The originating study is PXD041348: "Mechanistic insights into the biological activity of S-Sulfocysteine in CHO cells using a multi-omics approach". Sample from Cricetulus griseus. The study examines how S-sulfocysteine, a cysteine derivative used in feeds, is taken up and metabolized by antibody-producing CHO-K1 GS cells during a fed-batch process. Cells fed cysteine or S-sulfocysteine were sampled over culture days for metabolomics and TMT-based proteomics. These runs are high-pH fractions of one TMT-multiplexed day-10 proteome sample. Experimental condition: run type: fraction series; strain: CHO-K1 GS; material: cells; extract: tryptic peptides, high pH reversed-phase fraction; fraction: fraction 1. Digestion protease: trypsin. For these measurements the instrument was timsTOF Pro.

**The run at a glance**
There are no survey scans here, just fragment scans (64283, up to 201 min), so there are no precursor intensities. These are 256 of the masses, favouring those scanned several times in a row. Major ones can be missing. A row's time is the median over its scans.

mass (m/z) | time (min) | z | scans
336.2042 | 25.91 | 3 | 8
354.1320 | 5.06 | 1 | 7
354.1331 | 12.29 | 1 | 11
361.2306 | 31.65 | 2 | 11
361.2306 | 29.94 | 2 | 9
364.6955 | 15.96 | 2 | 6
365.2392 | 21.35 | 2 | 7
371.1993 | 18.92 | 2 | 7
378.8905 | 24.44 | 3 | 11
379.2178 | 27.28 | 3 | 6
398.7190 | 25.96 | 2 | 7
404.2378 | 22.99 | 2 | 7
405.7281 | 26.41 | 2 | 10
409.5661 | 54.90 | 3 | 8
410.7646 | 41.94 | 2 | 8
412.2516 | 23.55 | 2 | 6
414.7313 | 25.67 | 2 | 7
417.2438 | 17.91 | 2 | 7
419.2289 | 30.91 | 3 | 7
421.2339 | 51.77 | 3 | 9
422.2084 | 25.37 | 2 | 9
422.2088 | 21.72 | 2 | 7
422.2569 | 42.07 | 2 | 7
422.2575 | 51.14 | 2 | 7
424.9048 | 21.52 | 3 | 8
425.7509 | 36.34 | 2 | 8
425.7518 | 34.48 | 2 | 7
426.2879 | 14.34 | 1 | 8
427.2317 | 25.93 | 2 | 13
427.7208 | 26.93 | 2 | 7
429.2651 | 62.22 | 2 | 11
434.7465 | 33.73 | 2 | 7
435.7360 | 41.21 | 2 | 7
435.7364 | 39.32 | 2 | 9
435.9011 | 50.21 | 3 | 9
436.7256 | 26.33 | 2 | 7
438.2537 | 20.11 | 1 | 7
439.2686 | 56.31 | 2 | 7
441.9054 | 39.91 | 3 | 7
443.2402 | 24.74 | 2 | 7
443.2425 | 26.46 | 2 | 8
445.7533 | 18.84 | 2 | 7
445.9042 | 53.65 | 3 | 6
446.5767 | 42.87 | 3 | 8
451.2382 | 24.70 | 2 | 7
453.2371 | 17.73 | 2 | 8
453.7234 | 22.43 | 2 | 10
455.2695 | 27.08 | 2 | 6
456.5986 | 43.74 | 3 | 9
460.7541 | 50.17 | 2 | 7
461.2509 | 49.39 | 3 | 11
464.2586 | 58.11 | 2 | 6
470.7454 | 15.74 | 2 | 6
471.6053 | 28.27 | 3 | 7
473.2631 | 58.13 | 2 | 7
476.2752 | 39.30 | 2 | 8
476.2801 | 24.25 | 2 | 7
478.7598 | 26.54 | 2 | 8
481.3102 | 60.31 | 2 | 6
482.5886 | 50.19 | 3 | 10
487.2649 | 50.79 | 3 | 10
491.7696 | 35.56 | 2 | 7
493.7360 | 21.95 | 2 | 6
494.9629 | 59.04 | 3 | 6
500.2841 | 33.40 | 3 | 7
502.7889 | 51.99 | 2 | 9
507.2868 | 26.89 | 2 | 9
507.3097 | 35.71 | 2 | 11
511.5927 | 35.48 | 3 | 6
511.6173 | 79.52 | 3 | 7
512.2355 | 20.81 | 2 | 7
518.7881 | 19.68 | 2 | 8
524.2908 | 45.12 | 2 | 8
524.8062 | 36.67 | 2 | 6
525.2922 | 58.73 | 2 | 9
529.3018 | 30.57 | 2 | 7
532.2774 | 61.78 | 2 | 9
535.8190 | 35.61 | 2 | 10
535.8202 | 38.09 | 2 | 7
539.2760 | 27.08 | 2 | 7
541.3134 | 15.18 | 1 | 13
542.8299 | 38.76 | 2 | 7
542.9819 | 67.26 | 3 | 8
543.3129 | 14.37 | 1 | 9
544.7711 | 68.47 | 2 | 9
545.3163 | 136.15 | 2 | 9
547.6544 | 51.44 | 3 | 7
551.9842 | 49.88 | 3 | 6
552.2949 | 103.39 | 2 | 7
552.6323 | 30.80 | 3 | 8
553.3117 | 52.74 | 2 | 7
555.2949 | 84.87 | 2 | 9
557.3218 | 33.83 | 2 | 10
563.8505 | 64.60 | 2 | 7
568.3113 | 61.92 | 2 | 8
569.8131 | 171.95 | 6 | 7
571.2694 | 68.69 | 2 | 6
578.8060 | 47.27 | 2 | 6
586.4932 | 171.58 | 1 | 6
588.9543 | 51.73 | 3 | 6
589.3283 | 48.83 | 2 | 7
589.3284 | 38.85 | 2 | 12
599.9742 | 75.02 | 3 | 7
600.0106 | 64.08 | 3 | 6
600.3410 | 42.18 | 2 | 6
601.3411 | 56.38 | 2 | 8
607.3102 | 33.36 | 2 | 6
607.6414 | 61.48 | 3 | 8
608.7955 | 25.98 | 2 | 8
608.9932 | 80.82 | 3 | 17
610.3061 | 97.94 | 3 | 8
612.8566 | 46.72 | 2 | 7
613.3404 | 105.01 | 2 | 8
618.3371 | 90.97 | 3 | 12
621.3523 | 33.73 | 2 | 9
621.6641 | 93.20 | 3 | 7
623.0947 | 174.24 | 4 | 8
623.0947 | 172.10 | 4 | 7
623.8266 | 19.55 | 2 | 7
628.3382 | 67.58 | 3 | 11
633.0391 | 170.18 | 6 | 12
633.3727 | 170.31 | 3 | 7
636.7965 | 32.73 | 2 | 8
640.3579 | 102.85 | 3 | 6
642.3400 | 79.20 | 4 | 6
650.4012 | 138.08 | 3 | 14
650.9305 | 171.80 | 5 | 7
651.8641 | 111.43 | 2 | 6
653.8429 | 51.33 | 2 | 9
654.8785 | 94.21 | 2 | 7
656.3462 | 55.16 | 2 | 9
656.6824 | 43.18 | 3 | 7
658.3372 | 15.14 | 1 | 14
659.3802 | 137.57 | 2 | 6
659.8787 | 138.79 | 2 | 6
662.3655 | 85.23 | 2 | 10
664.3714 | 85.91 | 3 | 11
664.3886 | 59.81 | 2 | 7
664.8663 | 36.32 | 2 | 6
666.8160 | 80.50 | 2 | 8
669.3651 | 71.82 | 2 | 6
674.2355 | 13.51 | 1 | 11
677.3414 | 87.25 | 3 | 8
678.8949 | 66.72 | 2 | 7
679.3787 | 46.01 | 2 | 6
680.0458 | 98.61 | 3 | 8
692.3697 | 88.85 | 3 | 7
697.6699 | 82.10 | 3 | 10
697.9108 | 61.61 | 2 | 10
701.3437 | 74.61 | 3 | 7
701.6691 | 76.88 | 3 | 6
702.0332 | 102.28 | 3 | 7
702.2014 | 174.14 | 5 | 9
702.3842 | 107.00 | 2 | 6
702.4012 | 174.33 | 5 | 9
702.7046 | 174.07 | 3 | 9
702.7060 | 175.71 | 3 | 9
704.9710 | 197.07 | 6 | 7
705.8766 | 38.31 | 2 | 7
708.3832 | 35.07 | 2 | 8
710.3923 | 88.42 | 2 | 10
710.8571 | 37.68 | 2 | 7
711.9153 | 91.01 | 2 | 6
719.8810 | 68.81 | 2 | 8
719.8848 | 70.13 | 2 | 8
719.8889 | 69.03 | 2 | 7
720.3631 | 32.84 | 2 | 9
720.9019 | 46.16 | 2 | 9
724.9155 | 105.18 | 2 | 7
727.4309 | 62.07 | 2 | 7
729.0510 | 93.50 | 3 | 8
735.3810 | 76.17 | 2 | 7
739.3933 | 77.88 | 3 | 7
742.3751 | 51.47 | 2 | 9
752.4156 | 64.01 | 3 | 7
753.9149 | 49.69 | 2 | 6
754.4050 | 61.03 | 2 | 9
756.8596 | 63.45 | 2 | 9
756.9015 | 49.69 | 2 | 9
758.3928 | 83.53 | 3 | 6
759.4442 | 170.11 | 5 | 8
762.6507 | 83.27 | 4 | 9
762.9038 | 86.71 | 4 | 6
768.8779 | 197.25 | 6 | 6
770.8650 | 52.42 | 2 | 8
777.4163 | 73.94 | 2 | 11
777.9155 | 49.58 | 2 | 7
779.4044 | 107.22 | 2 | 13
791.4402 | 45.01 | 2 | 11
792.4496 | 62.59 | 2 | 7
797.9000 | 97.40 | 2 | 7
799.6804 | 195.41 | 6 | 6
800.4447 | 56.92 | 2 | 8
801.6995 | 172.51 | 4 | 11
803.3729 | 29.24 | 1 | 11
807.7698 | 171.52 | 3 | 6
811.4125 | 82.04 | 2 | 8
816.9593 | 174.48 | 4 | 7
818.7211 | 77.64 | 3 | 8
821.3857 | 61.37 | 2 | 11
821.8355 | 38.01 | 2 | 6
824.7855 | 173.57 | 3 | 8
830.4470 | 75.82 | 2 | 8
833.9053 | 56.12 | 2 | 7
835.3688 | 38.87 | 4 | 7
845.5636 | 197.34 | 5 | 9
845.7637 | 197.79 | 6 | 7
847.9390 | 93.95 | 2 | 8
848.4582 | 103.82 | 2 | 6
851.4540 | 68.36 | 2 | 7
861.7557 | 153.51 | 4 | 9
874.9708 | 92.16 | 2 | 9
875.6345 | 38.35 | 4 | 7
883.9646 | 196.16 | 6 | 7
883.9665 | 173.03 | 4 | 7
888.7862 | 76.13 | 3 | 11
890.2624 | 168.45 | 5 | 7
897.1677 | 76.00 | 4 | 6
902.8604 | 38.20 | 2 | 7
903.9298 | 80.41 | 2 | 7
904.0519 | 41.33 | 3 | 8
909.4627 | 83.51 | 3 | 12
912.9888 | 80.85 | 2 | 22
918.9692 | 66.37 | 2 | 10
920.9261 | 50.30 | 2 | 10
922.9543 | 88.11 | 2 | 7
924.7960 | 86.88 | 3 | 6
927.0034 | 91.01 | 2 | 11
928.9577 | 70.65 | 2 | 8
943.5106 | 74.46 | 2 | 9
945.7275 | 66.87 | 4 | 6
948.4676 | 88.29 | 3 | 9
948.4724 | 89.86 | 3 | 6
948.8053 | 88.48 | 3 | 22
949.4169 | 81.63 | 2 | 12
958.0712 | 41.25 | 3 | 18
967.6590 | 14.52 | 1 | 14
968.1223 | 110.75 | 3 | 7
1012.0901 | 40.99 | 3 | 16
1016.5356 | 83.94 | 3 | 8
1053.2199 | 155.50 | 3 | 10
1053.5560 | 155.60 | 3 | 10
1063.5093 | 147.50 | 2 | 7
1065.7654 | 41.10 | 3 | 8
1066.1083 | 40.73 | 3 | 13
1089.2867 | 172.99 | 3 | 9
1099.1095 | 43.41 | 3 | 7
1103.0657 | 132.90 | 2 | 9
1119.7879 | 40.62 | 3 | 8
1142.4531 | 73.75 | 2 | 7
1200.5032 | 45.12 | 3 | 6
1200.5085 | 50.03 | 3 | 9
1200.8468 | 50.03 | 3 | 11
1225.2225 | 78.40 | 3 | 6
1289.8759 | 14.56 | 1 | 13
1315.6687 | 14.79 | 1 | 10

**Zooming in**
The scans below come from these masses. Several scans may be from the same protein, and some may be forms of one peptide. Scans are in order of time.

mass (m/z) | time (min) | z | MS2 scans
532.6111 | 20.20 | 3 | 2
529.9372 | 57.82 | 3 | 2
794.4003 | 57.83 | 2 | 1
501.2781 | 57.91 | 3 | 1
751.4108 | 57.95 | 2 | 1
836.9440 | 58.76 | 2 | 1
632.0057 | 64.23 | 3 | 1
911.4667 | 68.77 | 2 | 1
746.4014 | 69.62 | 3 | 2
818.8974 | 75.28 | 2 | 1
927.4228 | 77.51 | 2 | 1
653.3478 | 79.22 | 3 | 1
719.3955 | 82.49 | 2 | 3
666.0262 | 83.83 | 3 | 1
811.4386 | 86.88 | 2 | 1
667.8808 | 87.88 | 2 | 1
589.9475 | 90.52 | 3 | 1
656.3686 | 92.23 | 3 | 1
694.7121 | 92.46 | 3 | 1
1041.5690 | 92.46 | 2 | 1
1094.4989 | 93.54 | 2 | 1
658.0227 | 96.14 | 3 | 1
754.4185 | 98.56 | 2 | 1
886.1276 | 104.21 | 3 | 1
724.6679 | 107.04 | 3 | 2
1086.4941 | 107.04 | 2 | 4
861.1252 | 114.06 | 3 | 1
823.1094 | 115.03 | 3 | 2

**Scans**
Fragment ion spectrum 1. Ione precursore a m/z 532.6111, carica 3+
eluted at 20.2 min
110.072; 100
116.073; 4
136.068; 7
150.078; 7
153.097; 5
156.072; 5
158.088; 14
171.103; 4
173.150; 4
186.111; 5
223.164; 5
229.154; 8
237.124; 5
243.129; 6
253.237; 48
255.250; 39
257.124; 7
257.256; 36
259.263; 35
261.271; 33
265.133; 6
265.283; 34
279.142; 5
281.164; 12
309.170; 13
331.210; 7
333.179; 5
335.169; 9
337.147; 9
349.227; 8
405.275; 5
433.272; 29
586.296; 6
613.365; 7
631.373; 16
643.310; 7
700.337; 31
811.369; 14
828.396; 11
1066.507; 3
Peak assignments: y(5)+ (586.296); y(6)+ (643.310); y(7)+ (700.337); y(8)+ (828.396); y(10)+ (1066.507); b(1)+ (433.272); b(3)+ (631.373); y(8)-NH3+ (811.369); b(3)-H2O+ (613.365); a(1)+ (405.275); H immonium (110.072)
Candidates, best first: {"(tmtpro)-QPTHQGGPAQDR": "99%"}

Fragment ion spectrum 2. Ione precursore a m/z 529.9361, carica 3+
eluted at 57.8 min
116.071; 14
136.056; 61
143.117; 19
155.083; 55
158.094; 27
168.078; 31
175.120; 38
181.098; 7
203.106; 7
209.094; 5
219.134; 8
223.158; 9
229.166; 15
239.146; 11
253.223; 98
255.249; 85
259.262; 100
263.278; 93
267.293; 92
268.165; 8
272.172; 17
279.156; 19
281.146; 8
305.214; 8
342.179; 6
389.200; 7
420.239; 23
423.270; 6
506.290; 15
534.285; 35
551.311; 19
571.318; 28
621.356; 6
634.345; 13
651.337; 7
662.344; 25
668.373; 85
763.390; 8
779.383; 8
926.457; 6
Peak assignments: y(1)+ (175.120); y(2)+ (272.172); y(5)+ (571.318); y(6)+ (668.373); y(8)+ (926.457); b(1)+ (420.239); b(2)+ (534.285); b(3)+ (662.344); y(1)-NH3+ (158.094); a(2)+ (506.290); a(3)+ (634.345); internal-PGL (268.165); whole tag (305.214)
Candidates, best first: {"(tmtpro)-DNQEEPGLEPR": "99%"}

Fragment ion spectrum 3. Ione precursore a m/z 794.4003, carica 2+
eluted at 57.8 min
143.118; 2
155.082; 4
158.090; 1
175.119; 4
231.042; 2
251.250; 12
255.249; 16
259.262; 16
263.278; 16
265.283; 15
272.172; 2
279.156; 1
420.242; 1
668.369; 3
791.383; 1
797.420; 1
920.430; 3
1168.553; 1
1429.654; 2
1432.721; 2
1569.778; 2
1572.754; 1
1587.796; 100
The same neutral mass as scan 2, at another charge and at about the same time. Shared peaks include scan 2's b(1)+, y(1)+, y(2)+ and y(6)+.
Peak assignments: y(1)+ (175.119); y(2)+ (272.172); y(6)+ (668.369); y(7)+ (797.420); y(10)+ (1168.553); b(1)+ (420.242); b(4)+ (791.383); b(5)+ (920.430); y(1)-NH3+ (158.090); precursor+ (1587.796)
Candidates, best first: {"(tmtpro)-DNQEEPGLEPR": "90%"}

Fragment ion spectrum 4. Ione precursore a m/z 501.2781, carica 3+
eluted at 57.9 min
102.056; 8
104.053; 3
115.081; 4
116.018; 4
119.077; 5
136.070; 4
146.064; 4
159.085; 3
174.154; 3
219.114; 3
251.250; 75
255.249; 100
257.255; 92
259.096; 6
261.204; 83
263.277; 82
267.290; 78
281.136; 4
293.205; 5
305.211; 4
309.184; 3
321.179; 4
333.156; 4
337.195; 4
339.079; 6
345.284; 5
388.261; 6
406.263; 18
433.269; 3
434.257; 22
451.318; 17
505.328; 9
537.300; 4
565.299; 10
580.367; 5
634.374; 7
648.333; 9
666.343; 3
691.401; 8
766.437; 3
Peak assignments: y(1)+ (451.318); b(1)+ (406.263); b(2)+ (505.328); b(3)+ (634.374); b(4)+ (691.401); E immonium (102.056)
Candidates, best first: {"(tmtpro)-TVEGEAC(cam)K(tmtpro)": "90%"}

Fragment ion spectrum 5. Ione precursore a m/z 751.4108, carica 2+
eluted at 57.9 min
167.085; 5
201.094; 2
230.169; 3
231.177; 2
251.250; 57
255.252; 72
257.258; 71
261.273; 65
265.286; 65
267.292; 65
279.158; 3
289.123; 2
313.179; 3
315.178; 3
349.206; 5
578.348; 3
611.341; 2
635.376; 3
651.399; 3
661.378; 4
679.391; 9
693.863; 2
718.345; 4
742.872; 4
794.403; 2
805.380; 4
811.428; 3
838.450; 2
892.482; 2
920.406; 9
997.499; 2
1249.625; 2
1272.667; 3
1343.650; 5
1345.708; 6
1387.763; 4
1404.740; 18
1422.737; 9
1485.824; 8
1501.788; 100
Peak assignments: y(2)+ (611.341); y(4)+ (811.428); y(6)+ (997.499); y(4)-NH3+ (794.403)
Candidates, best first: {"(tmtpro)-TVEGEAC(cam)K(tmtpro)": "90%"}
Further peaks fit a co-eluting peptide: (tmtpro)-SVSTPSEAGSQDSGDGAVGSR/3 at m/z 752.36, with b(3)+ (578.348); b(4)+ (679.391); y(8)+ (718.345); y(9)+ (805.380); y(10)+ (920.406)

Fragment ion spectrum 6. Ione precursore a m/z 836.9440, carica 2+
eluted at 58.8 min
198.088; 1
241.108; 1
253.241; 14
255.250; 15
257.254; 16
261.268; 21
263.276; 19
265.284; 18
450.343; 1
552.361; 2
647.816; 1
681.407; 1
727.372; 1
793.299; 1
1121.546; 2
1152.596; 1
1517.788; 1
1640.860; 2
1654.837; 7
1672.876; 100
Peak assignments: y(2)+ (552.361); y(3)+ (681.407); y(7)+ (1152.596); b(7)+ (1121.546)
Candidates, best first: {"(tmtpro)-SEQVEDETK(tmtpro)": "60%"}

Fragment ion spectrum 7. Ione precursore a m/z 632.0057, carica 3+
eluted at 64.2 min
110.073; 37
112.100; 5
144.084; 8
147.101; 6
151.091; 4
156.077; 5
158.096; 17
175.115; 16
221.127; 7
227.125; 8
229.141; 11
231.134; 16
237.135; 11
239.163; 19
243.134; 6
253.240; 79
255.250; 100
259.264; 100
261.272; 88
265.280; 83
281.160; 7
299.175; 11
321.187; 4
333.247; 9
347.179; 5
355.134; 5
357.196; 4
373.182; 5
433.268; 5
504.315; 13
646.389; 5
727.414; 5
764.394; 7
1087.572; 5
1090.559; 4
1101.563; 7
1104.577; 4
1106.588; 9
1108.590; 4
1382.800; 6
Peak assignments: b(1)+ (433.268); b(2)+ (504.315); b(4)+ (764.394); b(8)++ (727.414); y(2)-H2O+ (237.135); H immonium (110.073)
Candidates, best first: {"(tmtpro)-QAMEEGK(tmtpro)AEGHV": "50%"}

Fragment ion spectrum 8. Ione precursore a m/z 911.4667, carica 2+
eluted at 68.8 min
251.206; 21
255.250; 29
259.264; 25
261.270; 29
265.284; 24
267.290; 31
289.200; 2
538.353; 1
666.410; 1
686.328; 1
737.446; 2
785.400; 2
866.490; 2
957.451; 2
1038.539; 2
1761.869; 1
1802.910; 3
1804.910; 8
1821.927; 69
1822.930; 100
Peak assignments: none
Candidates, best first: unknown

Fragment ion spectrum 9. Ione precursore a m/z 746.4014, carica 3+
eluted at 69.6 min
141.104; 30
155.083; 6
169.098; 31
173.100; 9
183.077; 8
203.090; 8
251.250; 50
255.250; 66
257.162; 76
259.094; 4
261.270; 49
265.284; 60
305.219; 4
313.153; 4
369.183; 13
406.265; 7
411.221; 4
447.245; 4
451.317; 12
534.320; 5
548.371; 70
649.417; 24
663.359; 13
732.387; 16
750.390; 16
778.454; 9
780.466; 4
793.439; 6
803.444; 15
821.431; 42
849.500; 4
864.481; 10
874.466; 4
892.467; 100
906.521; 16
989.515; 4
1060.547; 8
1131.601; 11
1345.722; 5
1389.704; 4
Peak assignments: y(1)+ (451.317); y(2)+ (548.371); y(3)+ (649.417); y(4)+ (778.454); y(5)+ (849.500); y(6)+ (906.521); y(11)+ (1345.722); b(1)+ (406.265); b(2)+ (534.320); b(3)+ (663.359); b(4)+ (750.390); b(5)+ (821.431); b(6)+ (892.467); b(7)+ (989.515); b(8)+ (1060.547); b(9)+ (1131.601); b(4)-H2O+ (732.387); b(6)-H2O+ (874.466); a(5)+ (793.439); internal-AP (169.098)
Candidates, best first: {"(tmtpro)-TQESAAPAAEAGAETPK(tmtpro)": "99%"}

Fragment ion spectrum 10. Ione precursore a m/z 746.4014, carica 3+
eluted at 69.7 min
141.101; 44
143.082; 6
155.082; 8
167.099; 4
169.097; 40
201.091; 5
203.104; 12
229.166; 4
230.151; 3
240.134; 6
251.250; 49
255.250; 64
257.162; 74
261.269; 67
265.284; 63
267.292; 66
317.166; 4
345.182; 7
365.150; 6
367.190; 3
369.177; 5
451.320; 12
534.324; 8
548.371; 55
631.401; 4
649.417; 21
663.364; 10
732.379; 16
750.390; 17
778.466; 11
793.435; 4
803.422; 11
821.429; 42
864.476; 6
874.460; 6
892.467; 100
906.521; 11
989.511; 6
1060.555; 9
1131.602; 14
Same precursor as scan 9 and at about the same time. Recurring here: that scan's b(7)+, b(8)+, b(9)+, y(1)+, y(2)+, y(3)+, y(4)+ and y(6)+.
Peak assignments: y(1)+ (451.320); y(2)+ (548.371); y(3)+ (649.417); y(4)+ (778.466); y(6)+ (906.521); b(2)+ (534.324); b(3)+ (663.364); b(4)+ (750.390); b(5)+ (821.429); b(6)+ (892.467); b(7)+ (989.511); b(8)+ (1060.555); b(9)+ (1131.602); y(3)-H2O+ (631.401); b(4)-H2O+ (732.379); b(5)-H2O+ (803.422); b(6)-H2O+ (874.460); a(5)+ (793.435); a(6)+ (864.476); internal-AAP (240.134); internal-PAAE (369.177)
Candidates, best first: {"(tmtpro)-TQESAAPAAEAGAETPK(tmtpro)": "99%"}

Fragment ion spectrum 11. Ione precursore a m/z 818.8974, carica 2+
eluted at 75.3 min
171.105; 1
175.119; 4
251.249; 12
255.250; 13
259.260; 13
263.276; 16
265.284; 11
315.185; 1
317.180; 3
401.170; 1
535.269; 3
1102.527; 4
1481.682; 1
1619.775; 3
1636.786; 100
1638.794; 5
Peak assignments: y(1)+ (175.119); y(9)+ (1102.527); b(2)+ (535.269); y(3)-NH3+ (401.170); precursor+ (1636.786)
Candidates, best first: {"(tmtpro)-DDPTVNWSNER": "60%"}

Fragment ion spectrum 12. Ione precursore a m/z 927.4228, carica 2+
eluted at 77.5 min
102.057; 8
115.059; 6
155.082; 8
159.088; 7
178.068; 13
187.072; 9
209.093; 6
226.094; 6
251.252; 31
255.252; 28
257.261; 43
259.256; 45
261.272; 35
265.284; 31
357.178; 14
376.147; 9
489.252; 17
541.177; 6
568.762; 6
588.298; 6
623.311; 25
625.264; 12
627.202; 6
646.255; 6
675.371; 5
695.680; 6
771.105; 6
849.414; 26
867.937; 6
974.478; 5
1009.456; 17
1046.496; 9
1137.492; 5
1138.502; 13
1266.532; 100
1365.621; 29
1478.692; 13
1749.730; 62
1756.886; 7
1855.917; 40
Peak assignments: y(4)+ (376.147); y(6)+ (588.298); b(3)+ (623.311); b(5)+ (849.414); b(6)+ (1009.456); b(7)+ (1137.492); b(8)+ (1266.532); b(9)+ (1365.621); b(10)+ (1478.692); internal-QEV (357.178)
Candidates, best first: {"(tmtpro)-GTC(cam)PEC(cam)QEVIGGEN": "99%"}

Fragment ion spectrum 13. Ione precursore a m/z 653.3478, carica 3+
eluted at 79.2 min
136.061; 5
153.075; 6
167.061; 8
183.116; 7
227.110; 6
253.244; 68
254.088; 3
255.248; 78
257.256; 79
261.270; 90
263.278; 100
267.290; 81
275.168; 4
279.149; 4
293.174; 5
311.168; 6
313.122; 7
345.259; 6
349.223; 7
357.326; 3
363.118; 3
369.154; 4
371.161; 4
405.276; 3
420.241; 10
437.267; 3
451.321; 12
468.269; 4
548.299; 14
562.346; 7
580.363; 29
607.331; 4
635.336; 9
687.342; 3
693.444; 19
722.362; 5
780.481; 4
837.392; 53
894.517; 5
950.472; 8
Peak assignments: y(1)+ (451.321); y(2)+ (580.363); y(3)+ (693.444); y(4)+ (780.481); y(5)+ (894.517); b(1)+ (420.241); b(2)+ (548.299); b(3)+ (635.336); b(4)+ (722.362); b(5)+ (837.392); b(6)+ (950.472); y(2)-H2O+ (562.346); a(3)+ (607.331)
Candidates, best first: {"(tmtpro)-DQSSDLNNSLEK(tmtpro)": "99%"}

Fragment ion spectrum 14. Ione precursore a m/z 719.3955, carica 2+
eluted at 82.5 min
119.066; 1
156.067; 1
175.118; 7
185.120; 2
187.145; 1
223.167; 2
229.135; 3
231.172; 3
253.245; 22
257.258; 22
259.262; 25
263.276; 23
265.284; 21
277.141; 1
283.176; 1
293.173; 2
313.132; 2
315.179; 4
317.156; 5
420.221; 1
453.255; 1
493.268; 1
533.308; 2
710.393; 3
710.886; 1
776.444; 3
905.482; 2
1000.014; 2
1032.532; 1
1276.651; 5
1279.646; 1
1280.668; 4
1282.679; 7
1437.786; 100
Peak assignments: y(1)+ (175.118); y(4)+ (420.221); y(5)+ (533.308); y(9)+ (1032.532); b(4)+ (776.444); b(5)+ (905.482); y(3)-H2O+ (315.179); precursor-H2O++ (710.393); precursor-NH3++ (710.886); precursor+ (1437.786)
Candidates, best first: {"(tmtpro)-TLQEELSSAR": "85%"}

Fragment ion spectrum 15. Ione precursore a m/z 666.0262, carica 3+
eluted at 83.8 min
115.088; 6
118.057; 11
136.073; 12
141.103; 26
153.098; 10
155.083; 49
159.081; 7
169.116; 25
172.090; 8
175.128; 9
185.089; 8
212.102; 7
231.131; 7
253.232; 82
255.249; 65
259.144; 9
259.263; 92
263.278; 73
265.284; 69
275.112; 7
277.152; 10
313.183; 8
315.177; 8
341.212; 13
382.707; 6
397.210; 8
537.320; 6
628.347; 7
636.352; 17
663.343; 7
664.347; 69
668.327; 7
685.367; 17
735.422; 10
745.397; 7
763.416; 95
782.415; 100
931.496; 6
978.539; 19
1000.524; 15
Peak assignments: y(6)+ (628.347); y(7)+ (685.367); y(8)+ (782.415); y(10)+ (978.539); b(3)+ (664.347); b(4)+ (763.416); b(6)+ (931.496); y(2)-NH3+ (259.144); y(8)-H2O++ (382.707); b(4)-H2O+ (745.397); b(7)-H2O+ (1000.524); a(3)+ (636.352); a(4)+ (735.422); internal-GPG (212.102); internal-EVPA (397.210)
Candidates, best first: {"(tmtpro)-TEEVPASPVPGPGTPTR": "90%"}

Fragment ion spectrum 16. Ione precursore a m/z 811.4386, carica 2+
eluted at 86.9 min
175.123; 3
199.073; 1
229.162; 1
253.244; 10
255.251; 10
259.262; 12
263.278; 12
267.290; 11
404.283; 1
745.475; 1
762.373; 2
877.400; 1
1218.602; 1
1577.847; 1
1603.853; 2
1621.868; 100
Peak assignments: y(7)+ (762.373); y(8)+ (877.400); y(11)+ (1218.602); b(1)+ (404.283); b(4)+ (745.475); precursor+ (1621.868)
Candidates, best first: {"(tmtpro)-VLLDDTQSEAAR": "90%"}

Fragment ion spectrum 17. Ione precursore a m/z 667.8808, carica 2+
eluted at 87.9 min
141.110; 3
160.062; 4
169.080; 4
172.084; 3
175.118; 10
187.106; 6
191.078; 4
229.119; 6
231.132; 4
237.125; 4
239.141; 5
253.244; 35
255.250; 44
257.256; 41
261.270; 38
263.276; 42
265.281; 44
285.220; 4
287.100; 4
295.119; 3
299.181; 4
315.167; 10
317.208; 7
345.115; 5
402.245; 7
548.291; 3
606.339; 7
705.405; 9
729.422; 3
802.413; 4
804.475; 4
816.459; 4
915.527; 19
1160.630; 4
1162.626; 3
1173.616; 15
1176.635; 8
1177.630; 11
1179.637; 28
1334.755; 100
Peak assignments: y(1)+ (175.118); y(4)+ (402.245); y(7)+ (729.422); y(8)+ (816.459); y(9)+ (915.527); b(3)+ (606.339); b(4)+ (705.405); b(5)+ (804.475); b(9)+ (1160.630); precursor+ (1334.755)
Candidates, best first: {"(tmtpro)-DVSVVEGGLR": "90%"}

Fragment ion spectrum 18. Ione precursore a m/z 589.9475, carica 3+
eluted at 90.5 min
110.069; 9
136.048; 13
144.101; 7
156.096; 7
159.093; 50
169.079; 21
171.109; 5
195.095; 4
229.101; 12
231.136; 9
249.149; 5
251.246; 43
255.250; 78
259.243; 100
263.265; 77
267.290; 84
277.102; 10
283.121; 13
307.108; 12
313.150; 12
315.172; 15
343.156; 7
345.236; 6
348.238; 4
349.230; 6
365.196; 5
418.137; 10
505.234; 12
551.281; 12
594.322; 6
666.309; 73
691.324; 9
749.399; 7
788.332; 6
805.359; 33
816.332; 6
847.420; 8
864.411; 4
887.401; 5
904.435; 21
Peak assignments: y(4)+ (505.234); y(5)+ (691.324); y(6)+ (805.359); y(7)+ (904.435); b(2)+ (551.281); b(3)+ (666.309); b(5)+ (864.411); y(6)-NH3+ (788.332); y(7)-NH3+ (887.401); W immonium (159.093)
Candidates, best first: {"(tmtpro)-MDDPTVNWSNER": "99%"}

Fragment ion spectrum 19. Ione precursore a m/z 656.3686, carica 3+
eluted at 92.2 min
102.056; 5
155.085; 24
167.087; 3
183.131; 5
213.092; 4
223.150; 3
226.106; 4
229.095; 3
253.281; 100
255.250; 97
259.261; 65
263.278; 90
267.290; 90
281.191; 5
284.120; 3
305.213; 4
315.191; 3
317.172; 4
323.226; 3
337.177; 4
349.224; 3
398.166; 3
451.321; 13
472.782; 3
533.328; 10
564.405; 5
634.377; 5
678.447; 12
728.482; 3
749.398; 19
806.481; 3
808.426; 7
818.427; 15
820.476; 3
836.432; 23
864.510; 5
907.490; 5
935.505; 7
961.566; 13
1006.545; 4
Peak assignments: y(1)+ (451.321); y(2)+ (564.405); y(3)+ (678.447); y(5)+ (864.510); y(6)+ (961.566); b(2)+ (533.328); b(3)+ (634.377); b(4)+ (749.398); b(5)+ (836.432); b(6)+ (935.505); b(7)+ (1006.545); b(5)-H2O+ (818.427); E immonium (102.056); whole tag (305.213)
Candidates, best first: {"(tmtpro)-VETDSVAPGENLK(tmtpro)": "99%"}

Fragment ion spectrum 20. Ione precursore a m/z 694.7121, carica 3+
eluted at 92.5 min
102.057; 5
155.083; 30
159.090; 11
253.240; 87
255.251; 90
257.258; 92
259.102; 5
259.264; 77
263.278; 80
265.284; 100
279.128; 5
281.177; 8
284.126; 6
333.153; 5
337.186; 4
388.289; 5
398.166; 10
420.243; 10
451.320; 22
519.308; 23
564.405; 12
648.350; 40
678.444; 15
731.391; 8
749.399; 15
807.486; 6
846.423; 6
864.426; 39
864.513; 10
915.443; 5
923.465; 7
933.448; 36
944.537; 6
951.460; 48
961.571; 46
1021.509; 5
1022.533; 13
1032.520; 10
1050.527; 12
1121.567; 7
Compared with scan 19, the neutral mass is about 115.03 Da heavier. The peaks in common include that scan's y(1)+, y(2)+, y(3)+, y(5)+ and y(6)+. Moved by the same mass: that scan's b(2)+ to 648.350 (b(3)+ here), b(3)+ to 749.399 (b(4)+ here), b(4)+ to 864.426 (b(5)+ here), b(5)+ to 951.460 (b(6)+ here), b(6)+ to 1050.527 (b(7)+ here).
Peak assignments: y(1)+ (451.320); y(2)+ (564.405); y(3)+ (678.444); y(4)+ (807.486); y(5)+ (864.513); y(6)+ (961.571); b(1)+ (420.243); b(2)+ (519.308); b(3)+ (648.350); b(4)+ (749.399); b(5)+ (864.426); b(6)+ (951.460); b(7)+ (1050.527); b(8)+ (1121.567); y(6)-NH3+ (944.537); b(4)-H2O+ (731.391); b(5)-H2O+ (846.423); b(6)-H2O+ (933.448); b(7)-H2O+ (1032.520); a(6)+ (923.465); a(7)+ (1022.533); internal-PGE (284.126); internal-PGEN (398.166)
Candidates, best first: {"(tmtpro)-DVETDSVAPGENLK(tmtpro)": "99%"}

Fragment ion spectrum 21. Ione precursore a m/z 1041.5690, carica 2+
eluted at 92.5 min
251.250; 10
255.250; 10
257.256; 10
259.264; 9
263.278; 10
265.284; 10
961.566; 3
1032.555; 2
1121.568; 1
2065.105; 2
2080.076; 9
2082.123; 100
Peak assignments: y(6)+ (961.566); b(8)+ (1121.568); precursor-H2O++ (1032.555); precursor+ (2082.123)
Candidates, best first: {"(tmtpro)-DVETDSVAPGENLK(tmtpro)": "60%"}

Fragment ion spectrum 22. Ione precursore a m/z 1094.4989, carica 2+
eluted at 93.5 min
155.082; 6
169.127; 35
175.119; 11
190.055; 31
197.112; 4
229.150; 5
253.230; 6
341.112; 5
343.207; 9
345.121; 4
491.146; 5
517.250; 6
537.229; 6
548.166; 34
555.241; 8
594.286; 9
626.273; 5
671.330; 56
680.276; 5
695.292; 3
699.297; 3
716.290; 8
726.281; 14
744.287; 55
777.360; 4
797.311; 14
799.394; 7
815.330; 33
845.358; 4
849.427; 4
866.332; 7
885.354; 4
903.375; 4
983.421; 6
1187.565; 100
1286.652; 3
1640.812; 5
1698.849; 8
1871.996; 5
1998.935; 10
Peak assignments: y(1)+ (175.119); y(3)+ (343.207); y(6)+ (671.330); y(7)+ (799.394); y(10)+ (1187.565); y(10)++ (594.286); y(15)+ (1640.812); y(16)++ (849.427); y(19)+ (1998.935); b(1)+ (190.055); b(4)+ (491.146); b(5)+ (548.166); b(7)+ (744.287); b(8)+ (815.330); b(7)-H2O+ (726.281); b(8)-H2O+ (797.311); b(10)-H2O+ (983.421); a(7)+ (716.290); internal-GP (155.082)
Candidates, best first: {"(ac)-M(ox)EGDGPVASVPQYQPAC(cam)PAR": "99%"}

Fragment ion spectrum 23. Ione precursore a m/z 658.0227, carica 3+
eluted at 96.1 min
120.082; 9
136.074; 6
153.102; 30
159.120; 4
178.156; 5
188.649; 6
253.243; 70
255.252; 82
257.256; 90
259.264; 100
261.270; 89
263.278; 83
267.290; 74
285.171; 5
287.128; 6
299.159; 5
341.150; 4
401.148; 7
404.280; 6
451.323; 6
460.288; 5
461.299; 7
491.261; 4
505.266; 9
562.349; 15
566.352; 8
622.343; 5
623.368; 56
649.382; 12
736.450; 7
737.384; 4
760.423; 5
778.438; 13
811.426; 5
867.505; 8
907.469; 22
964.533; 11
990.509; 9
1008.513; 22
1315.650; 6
Peak assignments: y(1)+ (451.323); y(2)+ (566.352); y(3)+ (623.368); y(4)+ (736.450); y(5)+ (867.505); y(6)+ (964.533); b(1)+ (404.280); b(2)+ (461.299); b(3)+ (562.349); b(4)+ (649.382); b(5)+ (778.438); b(6)+ (907.469); b(7)+ (1008.513); b(5)-H2O+ (760.423); b(7)-H2O+ (990.509)
Candidates, best first: {"(tmtpro)-VGTSEETPMIGDK(tmtpro)": "99%"}

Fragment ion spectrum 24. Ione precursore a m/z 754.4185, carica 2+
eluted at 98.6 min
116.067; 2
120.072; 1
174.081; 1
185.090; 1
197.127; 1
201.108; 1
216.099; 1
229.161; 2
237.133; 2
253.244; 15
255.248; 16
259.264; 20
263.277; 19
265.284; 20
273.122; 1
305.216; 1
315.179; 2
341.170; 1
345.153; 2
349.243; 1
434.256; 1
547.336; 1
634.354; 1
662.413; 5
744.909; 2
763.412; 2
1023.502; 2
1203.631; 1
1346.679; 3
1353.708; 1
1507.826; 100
Peak assignments: b(1)+ (434.256); b(2)+ (547.336); precursor+ (1507.826); whole tag (305.216)
Candidates, best first: {"(tmtpro)-ELVSQLEETR": "60%"}

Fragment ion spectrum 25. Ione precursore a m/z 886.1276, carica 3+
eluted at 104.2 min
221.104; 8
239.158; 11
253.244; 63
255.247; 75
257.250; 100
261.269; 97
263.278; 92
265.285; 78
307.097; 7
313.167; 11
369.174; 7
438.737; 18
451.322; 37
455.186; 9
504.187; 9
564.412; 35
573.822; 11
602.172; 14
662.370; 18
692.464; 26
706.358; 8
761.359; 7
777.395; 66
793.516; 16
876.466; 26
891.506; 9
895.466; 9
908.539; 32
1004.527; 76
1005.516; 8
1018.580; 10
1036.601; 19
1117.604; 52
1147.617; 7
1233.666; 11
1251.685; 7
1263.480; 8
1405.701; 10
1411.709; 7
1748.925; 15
Peak assignments: y(1)+ (451.322); y(2)+ (564.412); y(3)+ (692.464); y(4)+ (793.516); y(5)+ (908.539); y(6)+ (1036.601); y(8)+ (1251.685); y(9)+ (1411.709); y(9)++ (706.358); b(3)+ (662.370); b(4)+ (777.395); b(5)+ (876.466); b(6)+ (1004.527); b(7)+ (1117.604); b(9)+ (1405.701); y(5)-NH3+ (891.506); y(6)-H2O+ (1018.580); y(7)-NH3+ (1147.617); y(7)-H2O++ (573.822); y(8)-H2O+ (1233.666); internal-QC(cam)SQ (504.187)
Candidates, best first: {"(tmtpro)-ELDDVQIQC(cam)SQQDTQIK(tmtpro)": "99%"}

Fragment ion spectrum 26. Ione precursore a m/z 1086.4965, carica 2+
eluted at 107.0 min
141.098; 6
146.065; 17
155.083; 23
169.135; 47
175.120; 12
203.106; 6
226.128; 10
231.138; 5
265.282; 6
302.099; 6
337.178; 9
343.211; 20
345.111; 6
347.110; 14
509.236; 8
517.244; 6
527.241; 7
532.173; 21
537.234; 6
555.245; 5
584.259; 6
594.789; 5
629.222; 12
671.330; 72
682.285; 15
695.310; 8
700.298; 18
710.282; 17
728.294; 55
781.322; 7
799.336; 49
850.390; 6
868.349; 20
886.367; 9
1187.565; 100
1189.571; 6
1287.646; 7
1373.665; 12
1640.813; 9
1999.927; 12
Relative to scan 22, the neutral mass is about 16.00 Da lighter. The peaks in common include that scan's y(1)+, y(3)+, y(6)+, y(10)+ and y(15)+. Shifted by that mass: scan 22's b(5)+ to 532.173, b(7)+ to 728.294, b(8)+ to 799.336.
Peak assignments: y(1)+ (175.120); y(3)+ (343.211); y(6)+ (671.330); y(10)+ (1187.565); y(12)+ (1373.665); y(15)+ (1640.813); b(5)+ (532.173); b(6)+ (629.222); b(7)+ (728.294); b(8)+ (799.336); b(9)+ (886.367); b(7)-H2O+ (710.282); b(8)-H2O+ (781.322); b(9)-H2O+ (868.349); a(1)+ (146.065); a(7)+ (700.298); internal-GP (155.083); internal-EGD (302.099); internal-PQYQ (517.244)
Candidates, best first: {"(ac)-MEGDGPVASVPQYQPAC(cam)PAR": "90%"}

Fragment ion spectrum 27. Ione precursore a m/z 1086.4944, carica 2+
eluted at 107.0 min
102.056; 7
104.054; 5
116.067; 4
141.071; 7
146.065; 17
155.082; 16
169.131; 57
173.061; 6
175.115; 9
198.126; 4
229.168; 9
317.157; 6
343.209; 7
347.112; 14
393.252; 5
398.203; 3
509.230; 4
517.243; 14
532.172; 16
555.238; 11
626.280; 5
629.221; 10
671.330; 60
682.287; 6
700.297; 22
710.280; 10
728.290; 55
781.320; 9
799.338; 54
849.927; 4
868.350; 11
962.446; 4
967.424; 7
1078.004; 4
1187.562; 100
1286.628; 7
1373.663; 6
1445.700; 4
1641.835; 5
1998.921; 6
Same precursor as scan 26 and at about the same time. Shared peaks include that scan's b(5)+, b(6)+, b(7)+, b(8)+, y(3)+, y(6)+, y(10)+ and y(12)+.
Peak assignments: y(3)+ (343.209); y(6)+ (671.330); y(8)+ (962.446); y(10)+ (1187.562); y(11)+ (1286.628); y(12)+ (1373.663); y(19)+ (1998.921); b(5)+ (532.172); b(6)+ (629.221); b(7)+ (728.290); b(8)+ (799.338); b(7)-H2O+ (710.280); b(8)-H2O+ (781.320); b(9)-H2O+ (868.350); b(10)-H2O+ (967.424); a(1)+ (146.065); a(7)+ (700.297); internal-GP (155.082); internal-PQYQ (517.243); E immonium (102.056); M immonium (104.054)
Candidates, best first: {"(ac)-MEGDGPVASVPQYQPAC(cam)PAR": "99%"}

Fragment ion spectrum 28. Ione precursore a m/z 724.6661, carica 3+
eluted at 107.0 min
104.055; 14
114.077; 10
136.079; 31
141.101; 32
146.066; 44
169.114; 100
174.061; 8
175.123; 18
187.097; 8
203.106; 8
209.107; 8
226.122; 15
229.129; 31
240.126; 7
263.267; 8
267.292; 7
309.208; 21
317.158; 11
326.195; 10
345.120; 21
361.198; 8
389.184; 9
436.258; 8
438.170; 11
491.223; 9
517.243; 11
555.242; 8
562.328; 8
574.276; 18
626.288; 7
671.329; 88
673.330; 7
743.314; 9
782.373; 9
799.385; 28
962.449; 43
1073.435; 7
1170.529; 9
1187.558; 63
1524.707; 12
Same neutral mass as scan 27, in a different charge state and at about the same time. Recurring here: that scan's y(6)+, y(8)+ and y(10)+.
Peak assignments: y(5)+ (574.276); y(6)+ (671.329); y(7)+ (799.385); y(8)+ (962.449); y(10)+ (1187.558); b(1)+ (174.061); y(2)-NH3+ (229.129); y(10)-NH3+ (1170.529); a(1)+ (146.066); internal-PQY (389.184); internal-PQYQ (517.243); M immonium (104.055)
Candidates, best first: {"(ac)-MEGDGPVASVPQYQPAC(cam)PAR": "90%"}

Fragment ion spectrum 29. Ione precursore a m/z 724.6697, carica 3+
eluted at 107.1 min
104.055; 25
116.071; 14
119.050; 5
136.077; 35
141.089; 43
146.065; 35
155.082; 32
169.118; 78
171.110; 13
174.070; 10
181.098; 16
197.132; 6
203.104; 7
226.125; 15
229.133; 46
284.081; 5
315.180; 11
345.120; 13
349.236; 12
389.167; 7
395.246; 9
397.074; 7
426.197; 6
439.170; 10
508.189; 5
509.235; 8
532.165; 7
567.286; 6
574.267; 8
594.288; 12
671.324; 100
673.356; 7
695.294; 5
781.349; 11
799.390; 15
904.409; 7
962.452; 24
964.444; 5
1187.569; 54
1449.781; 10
The same neutral mass as scan 26, at another charge and at about the same time. The peaks in common include scan 26's b(5)+, y(6)+ and y(10)+.
Peak assignments: y(5)+ (574.267); y(6)+ (671.324); y(7)+ (799.390); y(8)+ (962.452); y(10)+ (1187.569); y(10)++ (594.288); b(5)+ (532.165); y(2)-NH3+ (229.133); a(1)+ (146.065); internal-GP (155.082); M immonium (104.055); Y immonium (136.077)
Candidates, best first: {"(ac)-MEGDGPVASVPQYQPAC(cam)PAR": "90%"}

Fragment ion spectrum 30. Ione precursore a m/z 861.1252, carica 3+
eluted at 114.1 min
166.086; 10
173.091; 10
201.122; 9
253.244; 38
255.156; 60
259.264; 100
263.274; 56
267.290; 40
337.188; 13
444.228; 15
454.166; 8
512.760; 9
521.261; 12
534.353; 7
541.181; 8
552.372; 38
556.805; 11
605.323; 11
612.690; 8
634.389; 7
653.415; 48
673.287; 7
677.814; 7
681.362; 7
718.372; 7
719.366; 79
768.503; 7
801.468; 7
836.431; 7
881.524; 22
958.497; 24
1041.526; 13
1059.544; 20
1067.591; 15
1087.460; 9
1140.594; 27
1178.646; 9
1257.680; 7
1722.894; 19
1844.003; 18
Peak assignments: y(2)+ (552.372); y(3)+ (653.415); y(5)+ (881.524); y(7)+ (1067.591); b(3)+ (605.323); b(4)+ (719.366); b(7)+ (958.497); b(8)+ (1059.544); b(10)+ (1257.680); y(2)-H2O+ (534.353); b(8)-H2O+ (1041.526); b(9)-H2O+ (1140.594)
Candidates, best first: {"(tmtpro)-NGENPAATVVEQGEDITTK(tmtpro)": "99%"}

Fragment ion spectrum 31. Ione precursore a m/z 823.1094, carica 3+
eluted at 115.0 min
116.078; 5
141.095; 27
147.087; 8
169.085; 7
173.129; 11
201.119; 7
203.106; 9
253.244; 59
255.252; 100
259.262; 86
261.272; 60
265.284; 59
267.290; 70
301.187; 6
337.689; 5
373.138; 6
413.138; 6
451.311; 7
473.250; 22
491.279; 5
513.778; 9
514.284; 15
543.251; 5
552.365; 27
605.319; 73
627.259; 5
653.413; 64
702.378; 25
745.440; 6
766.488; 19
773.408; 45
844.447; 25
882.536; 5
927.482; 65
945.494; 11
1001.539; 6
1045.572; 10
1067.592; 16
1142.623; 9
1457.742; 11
Relative to scan 30, the neutral mass is about 114.05 Da lighter. The peaks in common include that scan's y(2)+, y(3)+ and y(7)+. Shifted by that mass: that scan's b(3)+ to 491.279 (b(2)+ here), b(4)+ to 605.319 (b(3)+ here), b(7)+ to 844.447 (b(6)+ here), b(8)+ to 945.494 (b(7)+ here).
Peak assignments: y(1)+ (451.311); y(2)+ (552.365); y(3)+ (653.413); y(4)+ (766.488); y(7)+ (1067.592); b(2)+ (491.279); b(3)+ (605.319); b(4)+ (702.378); b(5)+ (773.408); b(6)+ (844.447); b(7)+ (945.494); b(12)+ (1457.742); b(7)-H2O+ (927.482)
Candidates, best first: {"(tmtpro)-GENPAATVVEQGEDITTK(tmtpro)": "99%"}

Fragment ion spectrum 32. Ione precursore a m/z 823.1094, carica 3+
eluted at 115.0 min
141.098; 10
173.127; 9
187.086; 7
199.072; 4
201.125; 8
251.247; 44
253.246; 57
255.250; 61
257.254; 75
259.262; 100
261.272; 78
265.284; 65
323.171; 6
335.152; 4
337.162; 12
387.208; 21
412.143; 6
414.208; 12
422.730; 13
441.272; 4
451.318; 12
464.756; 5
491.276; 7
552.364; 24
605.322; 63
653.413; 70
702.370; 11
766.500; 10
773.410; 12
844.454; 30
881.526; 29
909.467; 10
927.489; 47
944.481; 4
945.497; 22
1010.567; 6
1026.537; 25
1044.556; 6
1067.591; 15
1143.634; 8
Same precursor as scan 31 and at about the same time. The peaks in common include that scan's b(5)+, b(6)+, b(7)+, y(1)+, y(2)+, y(3)+, y(4)+ and y(7)+.
Peak assignments: y(1)+ (451.318); y(2)+ (552.364); y(3)+ (653.413); y(4)+ (766.500); y(5)+ (881.526); y(5)++ (441.272); y(6)+ (1010.567); y(7)+ (1067.591); b(2)+ (491.276); b(3)+ (605.322); b(4)+ (702.370); b(5)+ (773.410); b(6)+ (844.454); b(7)+ (945.497); b(8)+ (1044.556); b(9)+ (1143.634); b(7)-H2O+ (927.489)
Candidates, best first: {"(tmtpro)-GENPAATVVEQGEDITTK(tmtpro)": "99%"}

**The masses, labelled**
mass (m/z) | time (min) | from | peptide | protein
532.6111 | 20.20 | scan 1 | (tmtpro)-QPTHQGGPAQDR | Superkiller complex protein 2 (G3HZD7)
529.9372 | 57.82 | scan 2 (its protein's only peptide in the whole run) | (tmtpro)-DNQEEPGLEPR | Zmpste24 (rests on one peptide)
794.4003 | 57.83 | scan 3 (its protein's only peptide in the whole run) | (tmtpro)-DNQEEPGLEPR | Zmpste24 (rests on one peptide)
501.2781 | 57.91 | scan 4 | (tmtpro)-TVEGEAC(cam)K(tmtpro) | Fkbp5
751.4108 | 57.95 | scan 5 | (tmtpro)-TVEGEAC(cam)K(tmtpro) | Fkbp5
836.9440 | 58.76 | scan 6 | (tmtpro)-SEQVEDETK(tmtpro) (uncertain) | Golgb1, if the peptide is right
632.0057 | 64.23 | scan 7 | (tmtpro)-QAMEEGK(tmtpro)AEGHV (only a guess) | Fkbp5, if the peptide is right
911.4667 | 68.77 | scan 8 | unknown | -
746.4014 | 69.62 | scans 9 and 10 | (tmtpro)-TQESAAPAAEAGAETPK(tmtpro) | TBC1 domain family member 10B (A0A061I7K6)
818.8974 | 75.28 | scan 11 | (tmtpro)-DDPTVNWSNER (uncertain) | Gspt1, if the peptide is right
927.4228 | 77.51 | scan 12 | (tmtpro)-GTC(cam)PEC(cam)QEVIGGEN | Znfx1
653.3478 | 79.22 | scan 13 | (tmtpro)-DQSSDLNNSLEK(tmtpro) | Golgb1
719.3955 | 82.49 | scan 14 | (tmtpro)-TLQEELSSAR | Golgb1
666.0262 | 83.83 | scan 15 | (tmtpro)-TEEVPASPVPGPGTPTR | TBC1 domain family member 10B (A0A061I7K6)
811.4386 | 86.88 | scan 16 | (tmtpro)-VLLDDTQSEAAR | Golgb1
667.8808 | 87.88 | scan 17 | (tmtpro)-DVSVVEGGLR | Superkiller complex protein 2 (G3HZD7)
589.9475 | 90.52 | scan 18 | (tmtpro)-MDDPTVNWSNER | Gspt1
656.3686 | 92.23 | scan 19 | (tmtpro)-VETDSVAPGENLK(tmtpro) | Gspt1
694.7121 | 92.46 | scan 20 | (tmtpro)-DVETDSVAPGENLK(tmtpro) | Gspt1
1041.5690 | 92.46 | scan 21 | (tmtpro)-DVETDSVAPGENLK(tmtpro) (uncertain) | Gspt1, if the peptide is right
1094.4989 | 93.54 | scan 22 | (ac)-M(ox)EGDGPVASVPQYQPAC(cam)PAR | Protein N-terminal glutamine amidohydrolase (A0A3L7IR54)
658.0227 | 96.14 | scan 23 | (tmtpro)-VGTSEETPMIGDK(tmtpro) | Fkbp5
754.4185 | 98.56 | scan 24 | (tmtpro)-ELVSQLEETR (uncertain) | Golgb1, if the peptide is right
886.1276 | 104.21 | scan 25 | (tmtpro)-ELDDVQIQC(cam)SQQDTQIK(tmtpro) | Golgb1
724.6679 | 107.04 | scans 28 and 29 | (ac)-MEGDGPVASVPQYQPAC(cam)PAR | Protein N-terminal glutamine amidohydrolase (A0A3L7IR54)
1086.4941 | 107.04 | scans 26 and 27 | (ac)-MEGDGPVASVPQYQPAC(cam)PAR | Protein N-terminal glutamine amidohydrolase (A0A3L7IR54)
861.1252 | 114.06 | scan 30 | (tmtpro)-NGENPAATVVEQGEDITTK(tmtpro) | Fkbp5
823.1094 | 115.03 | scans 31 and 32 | (tmtpro)-GENPAATVVEQGEDITTK(tmtpro) | Fkbp5

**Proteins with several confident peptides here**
- Scans 1 and 17: 2 peptides of Superkiller complex protein 2 (I79_016437, G3HZD7). These scans cover residues 506-517 and 959-968 of its 1316 residues.
- Scans 4, 5, 23, 30, 31 and 32: 4 peptides of peptidylprolyl isomerase (Fkbp5, G3HZU7). These scans cover residues 10-28, 40-52 and 433-440 of its 456 residues. Scan 7 may belong here too.
- Scans 9, 10 and 15: 2 peptides of TBC1 domain family member 10B (H671_3g10919, A0A061I7K6). These scans cover residues 94-127 of its 792 residues.
- Scans 13, 14, 16 and 25: 4 peptides of Golgin subfamily B member 1 isoform X11 (Golgb1, A0A9J7JGC2). These scans cover residues 1451-1467, 2130-2139, 2706-2717 and 2943-2954 of its 3866 residues. Scans 6 and 24 may belong here too.
- Scans 18, 19 and 20: 3 peptides of G1 to S phase transition 1 (Gspt1, A0A8C2QF63). These scans cover residues 356-367 and 484-497 of its 633 residues. Scans 11 and 21 may belong here too.